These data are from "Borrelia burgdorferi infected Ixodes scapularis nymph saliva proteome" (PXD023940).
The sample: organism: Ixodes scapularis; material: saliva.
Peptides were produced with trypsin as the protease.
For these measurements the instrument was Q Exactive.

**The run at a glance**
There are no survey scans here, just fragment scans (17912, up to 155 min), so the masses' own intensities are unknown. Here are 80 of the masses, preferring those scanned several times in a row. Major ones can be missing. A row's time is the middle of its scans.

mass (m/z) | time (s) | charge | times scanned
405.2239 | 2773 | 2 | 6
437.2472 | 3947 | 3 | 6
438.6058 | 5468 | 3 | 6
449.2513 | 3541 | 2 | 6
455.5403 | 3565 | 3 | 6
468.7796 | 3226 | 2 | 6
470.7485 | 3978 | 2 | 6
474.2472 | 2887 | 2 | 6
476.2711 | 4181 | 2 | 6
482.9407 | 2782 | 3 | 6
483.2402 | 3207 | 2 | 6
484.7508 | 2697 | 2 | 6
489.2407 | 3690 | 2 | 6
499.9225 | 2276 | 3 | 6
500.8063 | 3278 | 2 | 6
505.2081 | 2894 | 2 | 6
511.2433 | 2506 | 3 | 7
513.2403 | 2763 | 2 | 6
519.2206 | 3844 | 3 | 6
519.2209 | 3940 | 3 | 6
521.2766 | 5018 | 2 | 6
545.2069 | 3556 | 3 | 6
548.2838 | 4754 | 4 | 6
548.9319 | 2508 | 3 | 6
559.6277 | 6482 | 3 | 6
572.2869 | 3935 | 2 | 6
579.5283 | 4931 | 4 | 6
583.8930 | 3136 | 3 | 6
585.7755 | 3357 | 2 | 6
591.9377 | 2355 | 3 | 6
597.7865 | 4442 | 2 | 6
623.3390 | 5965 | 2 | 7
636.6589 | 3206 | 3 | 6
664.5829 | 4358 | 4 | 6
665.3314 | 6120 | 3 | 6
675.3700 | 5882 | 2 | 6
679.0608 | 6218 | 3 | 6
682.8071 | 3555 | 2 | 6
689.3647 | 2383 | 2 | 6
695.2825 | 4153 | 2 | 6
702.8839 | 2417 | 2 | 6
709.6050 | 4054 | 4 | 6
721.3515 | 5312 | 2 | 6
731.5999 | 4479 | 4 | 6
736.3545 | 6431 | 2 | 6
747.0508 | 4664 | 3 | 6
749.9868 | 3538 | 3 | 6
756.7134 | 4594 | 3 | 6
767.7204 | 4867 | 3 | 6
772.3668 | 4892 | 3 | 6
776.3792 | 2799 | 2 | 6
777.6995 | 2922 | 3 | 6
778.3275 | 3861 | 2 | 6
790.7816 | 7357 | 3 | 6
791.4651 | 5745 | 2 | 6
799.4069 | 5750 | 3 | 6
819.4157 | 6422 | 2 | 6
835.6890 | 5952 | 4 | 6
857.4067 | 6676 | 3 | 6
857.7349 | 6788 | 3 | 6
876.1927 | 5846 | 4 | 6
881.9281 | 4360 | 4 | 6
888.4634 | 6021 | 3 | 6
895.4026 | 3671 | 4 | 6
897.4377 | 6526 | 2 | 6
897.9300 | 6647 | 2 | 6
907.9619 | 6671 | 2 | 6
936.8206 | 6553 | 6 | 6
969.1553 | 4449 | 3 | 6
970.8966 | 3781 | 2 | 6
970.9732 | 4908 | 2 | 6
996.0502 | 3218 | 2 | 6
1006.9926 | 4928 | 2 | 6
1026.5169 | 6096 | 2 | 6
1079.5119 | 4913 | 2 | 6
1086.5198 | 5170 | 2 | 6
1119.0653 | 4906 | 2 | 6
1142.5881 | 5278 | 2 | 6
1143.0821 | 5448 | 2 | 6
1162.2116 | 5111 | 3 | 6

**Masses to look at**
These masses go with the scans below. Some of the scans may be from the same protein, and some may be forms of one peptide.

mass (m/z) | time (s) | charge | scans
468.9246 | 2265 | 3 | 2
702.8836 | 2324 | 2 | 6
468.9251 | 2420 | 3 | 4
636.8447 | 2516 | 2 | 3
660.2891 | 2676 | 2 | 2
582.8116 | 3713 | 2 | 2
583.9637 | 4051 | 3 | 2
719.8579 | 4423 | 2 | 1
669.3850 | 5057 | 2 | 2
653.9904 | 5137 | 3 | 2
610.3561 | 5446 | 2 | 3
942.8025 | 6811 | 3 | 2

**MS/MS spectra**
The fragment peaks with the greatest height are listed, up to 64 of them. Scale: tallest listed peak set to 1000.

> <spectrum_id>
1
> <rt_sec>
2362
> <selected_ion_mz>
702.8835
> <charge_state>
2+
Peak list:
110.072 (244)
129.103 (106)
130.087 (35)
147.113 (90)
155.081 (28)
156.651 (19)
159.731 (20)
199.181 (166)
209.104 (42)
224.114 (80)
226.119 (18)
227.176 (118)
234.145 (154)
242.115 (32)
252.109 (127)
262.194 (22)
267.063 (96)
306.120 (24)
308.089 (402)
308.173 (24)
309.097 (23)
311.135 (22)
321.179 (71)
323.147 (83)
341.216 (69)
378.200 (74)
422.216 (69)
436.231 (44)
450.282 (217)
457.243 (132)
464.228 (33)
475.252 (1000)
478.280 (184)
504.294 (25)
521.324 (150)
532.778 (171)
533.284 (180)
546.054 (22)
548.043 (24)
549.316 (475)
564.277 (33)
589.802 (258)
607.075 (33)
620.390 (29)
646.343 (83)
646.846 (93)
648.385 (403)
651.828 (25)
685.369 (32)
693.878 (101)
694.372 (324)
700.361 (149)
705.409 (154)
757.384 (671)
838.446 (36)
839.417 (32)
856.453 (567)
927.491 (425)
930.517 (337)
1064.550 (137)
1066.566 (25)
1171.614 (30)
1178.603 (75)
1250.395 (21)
Assignment: LLNHAVGPQPGSSK (favoured, 75%)
Identified fragments:
147.11: y1
234.15: y2
321.18: y3
378.20: y4
475.25: y5
700.36: y7
757.38: y8
856.45: y9
927.49: y10
1064.55: y11
532.78: y11^2
1178.60: y12
589.80: y12^2
646.34: y13^2
227.18: b2
341.22: b3
478.28: b4
549.32: b5
648.39: b6
705.41: b7
930.52: b9
1171.61: b12
129.10: y1-H2O
130.09: y1-NH3
457.24: y5-H2O
838.45: y9-H2O
839.42: y9-NH3
199.18: a2
450.28: a4
521.32: a5
620.39: a6
693.88: parent-H2O^2
694.37: parent-NH3^2
155.08: int GP
209.10: int HA
224.11: int NH-CO
226.12: int PQ
242.12: int PGS
252.11: int NH
308.17: int HAV
323.15: int NHA
422.22: int NHAV
436.23: int LNHA
110.07: immonium H
533.28: y11^2 13C
646.85: y13^2 13C

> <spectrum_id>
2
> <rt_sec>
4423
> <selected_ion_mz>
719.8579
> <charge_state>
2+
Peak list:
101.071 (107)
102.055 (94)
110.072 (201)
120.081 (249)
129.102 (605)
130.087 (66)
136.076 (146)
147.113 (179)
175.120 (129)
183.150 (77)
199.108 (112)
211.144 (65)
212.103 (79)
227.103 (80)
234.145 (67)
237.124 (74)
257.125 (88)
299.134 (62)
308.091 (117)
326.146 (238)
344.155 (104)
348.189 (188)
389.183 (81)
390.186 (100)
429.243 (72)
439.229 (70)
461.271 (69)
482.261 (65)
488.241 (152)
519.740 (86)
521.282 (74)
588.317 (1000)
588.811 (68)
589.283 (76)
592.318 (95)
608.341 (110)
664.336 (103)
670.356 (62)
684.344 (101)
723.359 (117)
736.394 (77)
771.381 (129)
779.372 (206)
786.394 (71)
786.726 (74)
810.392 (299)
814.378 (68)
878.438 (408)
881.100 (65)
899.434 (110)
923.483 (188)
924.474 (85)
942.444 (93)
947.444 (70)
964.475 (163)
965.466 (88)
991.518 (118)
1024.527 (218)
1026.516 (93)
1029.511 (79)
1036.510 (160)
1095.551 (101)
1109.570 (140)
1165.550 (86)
Assignment: AGAGSATLSMAFAGAR (secure, 99%)
Protein: Malate dehydrogenase, mitochondrial (8028863, B7PH44)
Identified fragments:
175.12: y1
521.28: y5
592.32: y6
723.36: y7
810.39: y8
923.48: y9
1024.53: y10
1095.55: y11
684.34: y15^2
257.13: b4
344.16: b5
1165.55: y12-NH3
326.15: b5-H2O
101.07: a2
120.08: immonium F

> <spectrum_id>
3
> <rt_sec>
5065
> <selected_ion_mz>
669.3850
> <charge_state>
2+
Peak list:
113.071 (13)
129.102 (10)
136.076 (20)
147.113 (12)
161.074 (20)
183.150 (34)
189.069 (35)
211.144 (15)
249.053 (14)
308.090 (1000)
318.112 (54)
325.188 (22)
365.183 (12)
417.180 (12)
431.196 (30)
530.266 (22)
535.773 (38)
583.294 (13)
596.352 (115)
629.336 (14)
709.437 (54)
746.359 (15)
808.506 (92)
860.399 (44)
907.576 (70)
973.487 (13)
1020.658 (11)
Assignment: GMEIVVIPAGVPR (secure, 99%)
Protein: Malate dehydrogenase, mitochondrial (8028863, B7PH44)
Identified fragments:
596.35: y6
709.44: y7
808.51: y8
907.58: y9
1020.66: y10
189.07: b2
318.11: b3
431.20: b4
530.27: b5
629.34: b6
161.07: a2
325.19: int PAGV

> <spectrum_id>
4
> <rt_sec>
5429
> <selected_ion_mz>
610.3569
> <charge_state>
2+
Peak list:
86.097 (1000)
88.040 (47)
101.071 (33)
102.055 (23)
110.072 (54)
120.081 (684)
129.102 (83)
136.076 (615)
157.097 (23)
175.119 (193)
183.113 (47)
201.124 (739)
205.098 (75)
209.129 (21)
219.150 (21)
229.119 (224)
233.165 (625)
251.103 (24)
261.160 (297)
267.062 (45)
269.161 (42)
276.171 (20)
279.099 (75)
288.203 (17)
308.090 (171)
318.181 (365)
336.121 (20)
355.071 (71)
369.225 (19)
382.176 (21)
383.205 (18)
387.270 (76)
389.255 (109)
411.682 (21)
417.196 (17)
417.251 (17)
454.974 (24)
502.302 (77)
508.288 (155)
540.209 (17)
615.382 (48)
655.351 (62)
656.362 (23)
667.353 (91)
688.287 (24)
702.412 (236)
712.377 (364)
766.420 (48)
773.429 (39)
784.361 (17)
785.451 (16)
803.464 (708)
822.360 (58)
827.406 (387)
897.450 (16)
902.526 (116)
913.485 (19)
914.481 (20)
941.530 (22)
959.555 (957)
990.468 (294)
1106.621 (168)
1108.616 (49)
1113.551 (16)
Assignment: IFGVTSLDIVR (secure, 99%)
Protein: Malate dehydrogenase, mitochondrial (8028863, B7PH44)
Identified fragments:
175.12: y1
387.27: y3
502.30: y4
615.38: y5
702.41: y6
803.46: y7
902.53: y8
959.56: y9
1106.62: y10
261.16: b2
318.18: b3
417.25: b4
785.45: y7-H2O
233.17: a2
389.26: a4
129.10: int GV-CO
157.10: int GV
183.11: int VT-H2O
201.12: int VT
205.10: int FG
417.20: int TSLD
86.10: immonium L/I
88.04: immonium D
120.08: immonium F
Probably co-isolated: DLYDGFGYLR (2+, m/z 609.79): b2 229.12, y2 288.20, y4 508.29, y6 712.38, y7 827.41, y8 990.47

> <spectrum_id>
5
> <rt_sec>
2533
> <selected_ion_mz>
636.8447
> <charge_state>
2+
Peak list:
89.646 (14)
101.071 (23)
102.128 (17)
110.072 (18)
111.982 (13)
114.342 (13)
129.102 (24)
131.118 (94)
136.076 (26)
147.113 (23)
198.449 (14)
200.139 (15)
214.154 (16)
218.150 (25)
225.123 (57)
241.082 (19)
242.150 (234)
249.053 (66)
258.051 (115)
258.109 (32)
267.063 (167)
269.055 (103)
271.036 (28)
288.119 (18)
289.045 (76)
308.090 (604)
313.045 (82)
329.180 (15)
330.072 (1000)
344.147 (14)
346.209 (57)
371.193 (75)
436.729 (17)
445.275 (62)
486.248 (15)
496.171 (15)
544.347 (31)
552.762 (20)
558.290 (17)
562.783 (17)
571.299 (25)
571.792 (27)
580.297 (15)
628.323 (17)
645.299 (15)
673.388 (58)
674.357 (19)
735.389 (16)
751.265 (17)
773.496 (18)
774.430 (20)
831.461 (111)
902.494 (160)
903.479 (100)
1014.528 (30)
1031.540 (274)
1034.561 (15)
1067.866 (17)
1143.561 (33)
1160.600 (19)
Assignment: IQEAGTEVVQAK (secure, 99%)
Protein: Malate dehydrogenase, mitochondrial (8028863, B7PH44)
Identified fragments:
147.11: y1
218.15: y2
346.21: y3
445.28: y4
544.35: y5
673.39: y6
774.43: y7
831.46: y8
902.49: y9
1031.54: y10
580.30: y11^2
242.15: b2
371.19: b3
129.10: y1-H2O
200.14: y2-H2O
329.18: y3-NH3
571.30: y11-H2O^2
571.79: y11-NH3^2
225.12: b2-NH3
214.15: a2
258.11: int EAG
288.12: int GTE
101.07: immonium Q

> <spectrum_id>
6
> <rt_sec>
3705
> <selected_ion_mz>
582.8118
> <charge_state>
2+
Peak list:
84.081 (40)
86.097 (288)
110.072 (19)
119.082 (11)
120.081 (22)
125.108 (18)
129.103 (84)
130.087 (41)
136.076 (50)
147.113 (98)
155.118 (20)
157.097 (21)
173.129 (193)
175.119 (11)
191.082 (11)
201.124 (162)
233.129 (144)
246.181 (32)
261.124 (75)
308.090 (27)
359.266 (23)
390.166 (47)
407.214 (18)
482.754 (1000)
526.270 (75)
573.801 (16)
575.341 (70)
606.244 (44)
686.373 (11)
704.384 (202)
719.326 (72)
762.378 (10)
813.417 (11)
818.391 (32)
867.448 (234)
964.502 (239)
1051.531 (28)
Assignment: LSPYESELVK (secure, 99%)
Protein: Malate dehydrogenase, mitochondrial (8028863, B7PH44)
Identified fragments:
147.11: y1
246.18: y2
359.27: y3
575.34: y5
704.38: y6
867.45: y7
964.50: y8
482.75: y8^2
1051.53: y9
526.27: y9^2
201.12: b2
129.10: y1-H2O
130.09: y1-NH3
686.37: y6-H2O
173.13: a2
573.80: parent-H2O^2
233.13: int PY-CO
261.12: int PY
390.17: int PYE
606.24: int PYESE
719.33: int PYESEL
84.08: immonium K-NH3
86.10: immonium L/I
136.08: immonium Y

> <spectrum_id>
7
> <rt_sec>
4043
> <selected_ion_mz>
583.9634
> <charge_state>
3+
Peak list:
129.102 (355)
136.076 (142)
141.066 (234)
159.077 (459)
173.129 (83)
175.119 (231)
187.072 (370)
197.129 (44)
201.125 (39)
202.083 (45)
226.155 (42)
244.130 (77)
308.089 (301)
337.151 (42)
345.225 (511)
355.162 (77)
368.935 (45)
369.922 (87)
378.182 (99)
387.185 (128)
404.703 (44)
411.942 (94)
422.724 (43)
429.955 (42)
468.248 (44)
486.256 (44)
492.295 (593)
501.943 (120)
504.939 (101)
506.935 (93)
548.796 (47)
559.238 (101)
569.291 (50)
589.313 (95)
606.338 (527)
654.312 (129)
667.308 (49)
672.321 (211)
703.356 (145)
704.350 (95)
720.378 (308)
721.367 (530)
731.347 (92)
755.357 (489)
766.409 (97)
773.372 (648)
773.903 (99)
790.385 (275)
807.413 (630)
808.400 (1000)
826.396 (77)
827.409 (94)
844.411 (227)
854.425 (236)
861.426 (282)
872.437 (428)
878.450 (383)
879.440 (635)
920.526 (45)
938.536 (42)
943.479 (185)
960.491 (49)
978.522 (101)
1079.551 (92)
Assignment: GEEDKLTVASNNFGLR (secure, 99%)
Protein: Blood meal-induced serine protease inhibitor (A0A068EU07)
Identified fragments:
175.12: y1
345.23: y3
492.30: y4
606.34: y5
720.38: y6
807.41: y7
878.45: y8
187.07: b2
559.24: b5
672.32: b6
773.37: b7
387.19: b7^2
872.44: b8
943.48: b9
589.31: y5-NH3
703.36: y6-NH3
790.39: y7-NH3
861.43: y8-NH3
960.49: y9-NH3
773.90: y14-NH3^2
654.31: b6-H2O
755.36: b7-H2O
378.18: b7-H2O^2
854.43: b8-H2O
159.08: a2
173.13: int TV-CO
201.13: int TV
202.08: int SN
244.13: int DK
486.26: int EDKL

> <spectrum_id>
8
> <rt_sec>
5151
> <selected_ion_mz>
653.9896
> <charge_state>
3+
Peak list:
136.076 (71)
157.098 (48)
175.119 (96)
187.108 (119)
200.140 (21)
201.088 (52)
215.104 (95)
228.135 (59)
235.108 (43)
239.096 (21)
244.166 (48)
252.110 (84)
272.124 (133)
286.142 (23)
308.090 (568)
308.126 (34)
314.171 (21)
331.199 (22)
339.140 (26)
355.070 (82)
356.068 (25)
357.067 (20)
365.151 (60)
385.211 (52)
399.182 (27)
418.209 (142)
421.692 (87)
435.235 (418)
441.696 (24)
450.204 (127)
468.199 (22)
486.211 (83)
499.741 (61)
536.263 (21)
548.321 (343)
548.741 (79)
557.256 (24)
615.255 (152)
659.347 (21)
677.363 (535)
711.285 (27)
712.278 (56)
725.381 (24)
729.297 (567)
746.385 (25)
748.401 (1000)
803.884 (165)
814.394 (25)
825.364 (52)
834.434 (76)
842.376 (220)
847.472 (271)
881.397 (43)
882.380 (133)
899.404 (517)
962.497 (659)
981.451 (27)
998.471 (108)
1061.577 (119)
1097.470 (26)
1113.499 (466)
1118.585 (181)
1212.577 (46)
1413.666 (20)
Assignment: HNSFENLGVDVAELPYR (secure, 99%)
Protein: a variant or close relative of Blood meal-induced serine protease inhibitor (A0A068EU07)
Identified fragments:
175.12: y1
435.24: y3
548.32: y4
677.36: y5
748.40: y6
847.47: y7
962.50: y8
1061.58: y9
1118.59: y10
252.11: b2
339.14: b3
486.21: b4
615.26: b5
308.13: b5^2
729.30: b6
365.15: b6^2
842.38: b7
421.69: b7^2
899.40: b8
450.20: b8^2
998.47: b9
499.74: b9^2
1113.50: b10
557.26: b10^2
1212.58: b11
418.21: y3-NH3
659.35: y5-H2O
468.20: b4-H2O
711.29: b6-H2O
712.28: b6-NH3
825.36: b7-NH3
881.40: b8-H2O
882.38: b8-NH3
441.70: b8-NH3^2
981.45: b9-NH3
548.74: b10-NH3^2
157.10: int GV
187.11: int VD-CO
200.14: int NL-CO
201.09: int AE
215.10: int VD
228.14: int NL
235.11: int SF
272.12: int GVD
286.14: int DVA
314.17: int VDV
385.21: int LGVD
136.08: immonium Y

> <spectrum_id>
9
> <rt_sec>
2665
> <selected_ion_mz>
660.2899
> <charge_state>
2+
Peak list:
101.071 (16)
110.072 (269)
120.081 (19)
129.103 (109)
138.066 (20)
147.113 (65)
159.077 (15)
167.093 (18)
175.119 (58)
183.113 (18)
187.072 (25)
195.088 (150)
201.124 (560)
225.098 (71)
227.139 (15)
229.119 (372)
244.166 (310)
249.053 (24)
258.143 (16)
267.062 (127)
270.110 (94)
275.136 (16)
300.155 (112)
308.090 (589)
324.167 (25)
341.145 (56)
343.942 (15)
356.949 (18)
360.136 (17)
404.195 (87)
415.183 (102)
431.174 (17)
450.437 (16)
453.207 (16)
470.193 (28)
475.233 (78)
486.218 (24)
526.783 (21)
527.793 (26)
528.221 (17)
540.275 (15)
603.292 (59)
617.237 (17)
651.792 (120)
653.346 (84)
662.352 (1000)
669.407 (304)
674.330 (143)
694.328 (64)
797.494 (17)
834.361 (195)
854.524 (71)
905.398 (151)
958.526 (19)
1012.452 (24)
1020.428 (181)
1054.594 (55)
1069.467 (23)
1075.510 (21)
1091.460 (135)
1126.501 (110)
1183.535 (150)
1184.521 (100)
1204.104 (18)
Assignment: DLADAC(cam)AQAC(cam)PK (secure, 99%)
Protein: Malate dehydrogenase, mitochondrial (8028863, B7PH44)
Identified fragments:
147.11: y1
244.17: y2
404.20: y3
475.23: y4
603.29: y5
674.33: y6
834.36: y7
905.40: y8
453.21: y8^2
1020.43: y9
1091.46: y10
229.12: b2
300.16: b3
415.18: b4
486.22: b5
129.10: y1-H2O
227.14: y2-NH3
201.12: a2
360.14: int C(cam)AQ
431.17: int AC(cam)AQ
101.07: immonium Q

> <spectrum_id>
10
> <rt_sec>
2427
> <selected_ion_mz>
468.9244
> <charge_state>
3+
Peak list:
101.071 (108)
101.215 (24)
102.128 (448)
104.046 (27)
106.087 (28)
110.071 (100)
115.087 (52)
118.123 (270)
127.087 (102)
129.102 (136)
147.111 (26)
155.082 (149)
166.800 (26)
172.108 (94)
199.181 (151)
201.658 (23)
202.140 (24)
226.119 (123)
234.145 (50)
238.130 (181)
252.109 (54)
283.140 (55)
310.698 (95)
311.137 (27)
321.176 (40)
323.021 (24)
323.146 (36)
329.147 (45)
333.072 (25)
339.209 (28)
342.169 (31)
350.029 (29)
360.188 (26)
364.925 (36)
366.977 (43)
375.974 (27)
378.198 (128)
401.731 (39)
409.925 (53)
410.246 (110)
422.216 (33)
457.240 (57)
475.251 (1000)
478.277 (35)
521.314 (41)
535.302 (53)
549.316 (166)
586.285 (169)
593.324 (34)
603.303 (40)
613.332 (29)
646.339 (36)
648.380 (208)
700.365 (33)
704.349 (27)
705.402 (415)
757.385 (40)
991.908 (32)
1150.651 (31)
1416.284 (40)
Assignment: LLNHAVGPQPGSSK (favoured, 75%)
Identified fragments:
147.11: y1
234.15: y2
321.18: y3
378.20: y4
475.25: y5
238.13: y5^2
603.30: y6
700.37: y7
757.39: y8
646.34: y13^2
478.28: b4
549.32: b5
648.38: b6
705.40: b7
401.73: b8^2
129.10: y1-H2O
360.19: y4-H2O
457.24: y5-H2O
586.29: y6-NH3
342.17: y7-NH3^2
199.18: a2
127.09: int GP-CO
155.08: int GP
226.12: int PQ
252.11: int NH
283.14: int GPQ
323.15: int NHA
329.15: int PGSS
422.22: int NHAV
101.07: immonium Q
110.07: immonium H

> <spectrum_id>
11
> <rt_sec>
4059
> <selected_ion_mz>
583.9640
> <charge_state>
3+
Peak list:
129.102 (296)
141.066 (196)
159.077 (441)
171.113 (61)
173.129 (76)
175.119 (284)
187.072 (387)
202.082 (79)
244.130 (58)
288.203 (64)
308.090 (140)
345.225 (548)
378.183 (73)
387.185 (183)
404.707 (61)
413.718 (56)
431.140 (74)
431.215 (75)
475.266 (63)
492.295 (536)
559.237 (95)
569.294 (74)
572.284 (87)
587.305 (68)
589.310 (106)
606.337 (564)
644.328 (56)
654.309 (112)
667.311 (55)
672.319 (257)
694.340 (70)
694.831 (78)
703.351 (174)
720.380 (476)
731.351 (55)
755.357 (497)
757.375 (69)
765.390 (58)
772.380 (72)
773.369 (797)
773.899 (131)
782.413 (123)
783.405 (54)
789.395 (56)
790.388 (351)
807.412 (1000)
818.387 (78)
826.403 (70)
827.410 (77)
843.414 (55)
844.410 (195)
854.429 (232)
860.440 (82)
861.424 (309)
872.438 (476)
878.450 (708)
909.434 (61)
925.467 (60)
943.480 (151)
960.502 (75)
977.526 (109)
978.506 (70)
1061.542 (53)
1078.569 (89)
The same precursor as scan 7 and at about the same time. Recurring here: scan 7's b9, y1, y3, y4, y5, y6, y7 and y8.
Assignment: GEEDKLTVASNNFGLR (secure, 99%)
Protein: Blood meal-induced serine protease inhibitor (A0A068EU07)
Identified fragments:
175.12: y1
288.20: y2
345.23: y3
492.30: y4
606.34: y5
720.38: y6
807.41: y7
878.45: y8
977.53: y9
1078.57: y10
782.41: y14^2
187.07: b2
431.14: b4
559.24: b5
672.32: b6
773.37: b7
387.19: b7^2
872.44: b8
943.48: b9
475.27: y4-NH3
589.31: y5-NH3
703.35: y6-NH3
789.40: y7-H2O
790.39: y7-NH3
860.44: y8-H2O
861.42: y8-NH3
431.22: y8-NH3^2
1061.54: y10-NH3
773.90: y14-NH3^2
654.31: b6-H2O
755.36: b7-H2O
378.18: b7-H2O^2
854.43: b8-H2O
925.47: b9-H2O
159.08: a2
644.33: a6
171.11: int VA
202.08: int SN
244.13: int DK

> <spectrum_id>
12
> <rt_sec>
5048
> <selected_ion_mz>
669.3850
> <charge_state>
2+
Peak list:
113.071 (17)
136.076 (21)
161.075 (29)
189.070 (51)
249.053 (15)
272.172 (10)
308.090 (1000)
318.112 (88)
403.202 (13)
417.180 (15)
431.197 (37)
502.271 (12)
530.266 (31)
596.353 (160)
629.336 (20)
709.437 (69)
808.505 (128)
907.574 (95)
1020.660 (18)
The same precursor as scan 3 and at about the same time. Shared peaks include that scan's b4, b5, b6, y6, y7, y8, y9 and y10.
Assignment: GMEIVVIPAGVPR (secure, 99%)
Protein: Malate dehydrogenase, mitochondrial (8028863, B7PH44)
Identified fragments:
272.17: y2
596.35: y6
709.44: y7
808.51: y8
907.57: y9
1020.66: y10
189.07: b2
318.11: b3
431.20: b4
530.27: b5
629.34: b6
161.08: a2
403.20: a4
502.27: a5

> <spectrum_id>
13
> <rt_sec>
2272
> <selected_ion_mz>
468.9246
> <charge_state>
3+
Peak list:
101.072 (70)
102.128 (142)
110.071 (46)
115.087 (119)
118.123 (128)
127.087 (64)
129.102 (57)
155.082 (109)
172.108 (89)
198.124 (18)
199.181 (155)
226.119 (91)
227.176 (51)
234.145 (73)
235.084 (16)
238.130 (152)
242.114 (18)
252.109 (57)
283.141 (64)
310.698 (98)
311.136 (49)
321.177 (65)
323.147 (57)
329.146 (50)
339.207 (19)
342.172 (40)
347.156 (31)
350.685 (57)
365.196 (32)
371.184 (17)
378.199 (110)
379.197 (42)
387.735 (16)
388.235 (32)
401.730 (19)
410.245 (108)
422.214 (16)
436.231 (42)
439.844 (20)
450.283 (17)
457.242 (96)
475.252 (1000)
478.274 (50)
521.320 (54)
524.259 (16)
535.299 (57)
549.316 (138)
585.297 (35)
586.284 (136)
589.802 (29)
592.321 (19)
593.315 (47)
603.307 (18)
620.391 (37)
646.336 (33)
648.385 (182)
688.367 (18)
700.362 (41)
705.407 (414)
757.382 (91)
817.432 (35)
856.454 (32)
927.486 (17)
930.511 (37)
Assignment: LLNHAVGPQPGSSK (favoured, 75%)
Identified fragments:
234.15: y2
321.18: y3
378.20: y4
475.25: y5
238.13: y5^2
603.31: y6
700.36: y7
350.69: y7^2
757.38: y8
379.20: y8^2
856.45: y9
927.49: y10
589.80: y12^2
646.34: y13^2
227.18: b2
478.27: b4
549.32: b5
648.39: b6
705.41: b7
401.73: b8^2
930.51: b9
129.10: y1-H2O
457.24: y5-H2O
585.30: y6-H2O
586.28: y6-NH3
342.17: y7-NH3^2
524.26: y11-NH3^2
199.18: a2
450.28: a4
521.32: a5
620.39: a6
127.09: int GP-CO
155.08: int GP
198.12: int PQ-CO
226.12: int PQ
242.11: int PGS
252.11: int NH
283.14: int GPQ
323.15: int NHA
329.15: int PGSS
365.20: int LNH
422.21: int NHAV
436.23: int LNHA
101.07: immonium Q
110.07: immonium H

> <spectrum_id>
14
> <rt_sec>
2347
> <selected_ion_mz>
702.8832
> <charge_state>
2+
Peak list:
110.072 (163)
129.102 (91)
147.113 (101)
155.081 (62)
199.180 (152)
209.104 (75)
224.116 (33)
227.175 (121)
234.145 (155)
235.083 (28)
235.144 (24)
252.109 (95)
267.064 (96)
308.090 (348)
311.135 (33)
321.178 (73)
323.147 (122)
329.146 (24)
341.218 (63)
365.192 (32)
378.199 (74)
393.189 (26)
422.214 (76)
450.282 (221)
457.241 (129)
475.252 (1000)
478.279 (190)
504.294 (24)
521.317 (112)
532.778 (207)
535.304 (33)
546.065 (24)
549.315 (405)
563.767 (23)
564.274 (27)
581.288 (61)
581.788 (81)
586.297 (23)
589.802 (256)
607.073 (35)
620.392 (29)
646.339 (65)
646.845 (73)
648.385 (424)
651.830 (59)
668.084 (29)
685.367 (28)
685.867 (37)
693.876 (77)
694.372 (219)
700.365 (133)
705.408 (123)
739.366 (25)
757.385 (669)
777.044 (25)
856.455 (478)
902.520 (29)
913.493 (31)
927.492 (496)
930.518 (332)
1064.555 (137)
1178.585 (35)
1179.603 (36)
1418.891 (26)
Assignment: LLNHAVGPQPGSSK (favoured, 75%)
Identified fragments:
147.11: y1
234.15: y2
321.18: y3
378.20: y4
475.25: y5
700.37: y7
757.39: y8
856.46: y9
927.49: y10
1064.56: y11
532.78: y11^2
1178.59: y12
589.80: y12^2
646.34: y13^2
227.18: b2
341.22: b3
478.28: b4
549.32: b5
648.39: b6
705.41: b7
930.52: b9
129.10: y1-H2O
457.24: y5-H2O
581.29: y12-NH3^2
913.49: b9-NH3
199.18: a2
450.28: a4
521.32: a5
620.39: a6
902.52: a9
693.88: parent-H2O^2
694.37: parent-NH3^2
155.08: int GP
209.10: int HA
224.12: int NH-CO
252.11: int NH
323.15: int NHA
329.15: int PGSS
365.19: int LNH
422.21: int NHAV
110.07: immonium H
581.79: y12-NH3^2 13C
646.85: y13^2 13C

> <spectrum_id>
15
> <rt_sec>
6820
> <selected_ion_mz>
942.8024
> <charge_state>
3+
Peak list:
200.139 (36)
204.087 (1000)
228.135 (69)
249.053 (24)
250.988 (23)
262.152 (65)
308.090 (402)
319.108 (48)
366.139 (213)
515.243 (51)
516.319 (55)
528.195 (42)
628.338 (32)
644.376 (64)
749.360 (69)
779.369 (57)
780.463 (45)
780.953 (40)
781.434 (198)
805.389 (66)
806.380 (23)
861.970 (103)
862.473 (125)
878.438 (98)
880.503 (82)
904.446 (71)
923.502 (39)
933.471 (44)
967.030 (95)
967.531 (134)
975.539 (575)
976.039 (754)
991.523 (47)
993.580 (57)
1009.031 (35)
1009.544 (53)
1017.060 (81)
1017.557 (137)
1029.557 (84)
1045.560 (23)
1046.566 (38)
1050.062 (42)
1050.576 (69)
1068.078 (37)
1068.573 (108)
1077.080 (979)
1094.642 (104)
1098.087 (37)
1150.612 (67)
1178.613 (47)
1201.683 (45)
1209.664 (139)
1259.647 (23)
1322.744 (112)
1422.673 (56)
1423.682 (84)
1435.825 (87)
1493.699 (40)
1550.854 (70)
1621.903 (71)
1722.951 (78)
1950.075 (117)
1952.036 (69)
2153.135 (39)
Assignment: N(HexNAc2Hex2Fuc1)LTADLLDTLVHQLVER (probable, 90%)
Protein: a variant or close relative of Blood meal-induced serine protease inhibitor (A0A068EU07)
Identified fragments:
516.32: y4
644.38: y5
781.43: y6
880.50: y7
993.58: y8
1094.64: y9
1209.66: y10
1322.74: y11
1435.83: y12
1550.85: y13
1621.90: y14
1722.95: y15
861.97: y15^2
228.14: b2
515.24: b5
628.34: b6
862.47: y7-H2O
200.14: a2
204.09: HexNAc
366.14: HexHexNAc
528.20: Hex2HexNAc
975.54: Y0^2
1077.08: Y1^2
1178.61: Y2^2
1259.65: Y3^2
1950.08: Y0
2153.14: Y1
976.04: Y0^2 13C

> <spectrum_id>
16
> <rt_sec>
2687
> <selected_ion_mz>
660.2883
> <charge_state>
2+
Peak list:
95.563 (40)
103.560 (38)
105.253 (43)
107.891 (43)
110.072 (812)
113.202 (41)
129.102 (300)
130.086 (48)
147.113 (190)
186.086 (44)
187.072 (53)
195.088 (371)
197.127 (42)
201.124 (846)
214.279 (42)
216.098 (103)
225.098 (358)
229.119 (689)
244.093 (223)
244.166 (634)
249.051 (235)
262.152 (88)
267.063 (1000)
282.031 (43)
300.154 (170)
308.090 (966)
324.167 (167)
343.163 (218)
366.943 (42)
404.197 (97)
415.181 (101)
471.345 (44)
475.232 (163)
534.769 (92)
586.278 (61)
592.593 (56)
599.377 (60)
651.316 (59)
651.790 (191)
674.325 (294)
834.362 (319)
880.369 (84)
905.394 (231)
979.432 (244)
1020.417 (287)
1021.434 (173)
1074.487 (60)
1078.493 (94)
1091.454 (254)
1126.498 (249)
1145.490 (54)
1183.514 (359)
The same precursor as scan 9 and at about the same time. Recurring here: that scan's y2, y3, y4, y6, y7, y8, y9 and y10.
Assignment: DLADAC(cam)AQAC(cam)PK (secure, 99%)
Protein: Malate dehydrogenase, mitochondrial (8028863, B7PH44)
Identified fragments:
147.11: y1
244.17: y2
404.20: y3
475.23: y4
674.33: y6
834.36: y7
905.39: y8
1020.42: y9
1091.45: y10
229.12: b2
300.15: b3
415.18: b4
129.10: y1-H2O
130.09: y1-NH3
201.12: a2

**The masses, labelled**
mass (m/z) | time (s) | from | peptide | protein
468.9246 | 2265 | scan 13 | LLNHAVGPQPGSSK (uncertain) | -
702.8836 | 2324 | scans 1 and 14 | LLNHAVGPQPGSSK (uncertain) | -
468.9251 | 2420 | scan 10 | LLNHAVGPQPGSSK (uncertain) | -
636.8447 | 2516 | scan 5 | IQEAGTEVVQAK | Malate dehydrogenase, mitochondrial (B7PH44)
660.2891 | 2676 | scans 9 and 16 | DLADAC(cam)AQAC(cam)PK | Malate dehydrogenase, mitochondrial (B7PH44)
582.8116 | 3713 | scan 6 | LSPYESELVK | Malate dehydrogenase, mitochondrial (B7PH44)
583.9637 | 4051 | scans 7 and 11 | GEEDKLTVASNNFGLR | Blood meal-induced serine protease inhibitor (A0A068EU07)
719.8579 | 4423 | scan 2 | AGAGSATLSMAFAGAR | Malate dehydrogenase, mitochondrial (B7PH44)
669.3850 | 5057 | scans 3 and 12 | GMEIVVIPAGVPR | Malate dehydrogenase, mitochondrial (B7PH44)
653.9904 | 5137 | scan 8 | HNSFENLGVDVAELPYR | a variant or close relative of Blood meal-induced serine protease inhibitor (A0A068EU07)
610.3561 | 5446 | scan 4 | IFGVTSLDIVR | Malate dehydrogenase, mitochondrial (B7PH44)
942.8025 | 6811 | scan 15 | N(HexNAc2Hex2Fuc1)LTADLLDTLVHQLVER | a variant or close relative of Blood meal-induced serine protease inhibitor (A0A068EU07)

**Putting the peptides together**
- Scans 2, 3, 4, 5, 6, 9, 12 and 16: 6 peptides of Malate dehydrogenase, mitochondrial (8028863, B7PH44). These scans cover residues 96-108, 127-138, 170-180, 234-261 and 312-321 of its 340 residues.
- Scans 7, 8, 11 and 15: 3 peptides of Blood meal-induced serine protease inhibitor (A0A068EU07) or of its close relatives.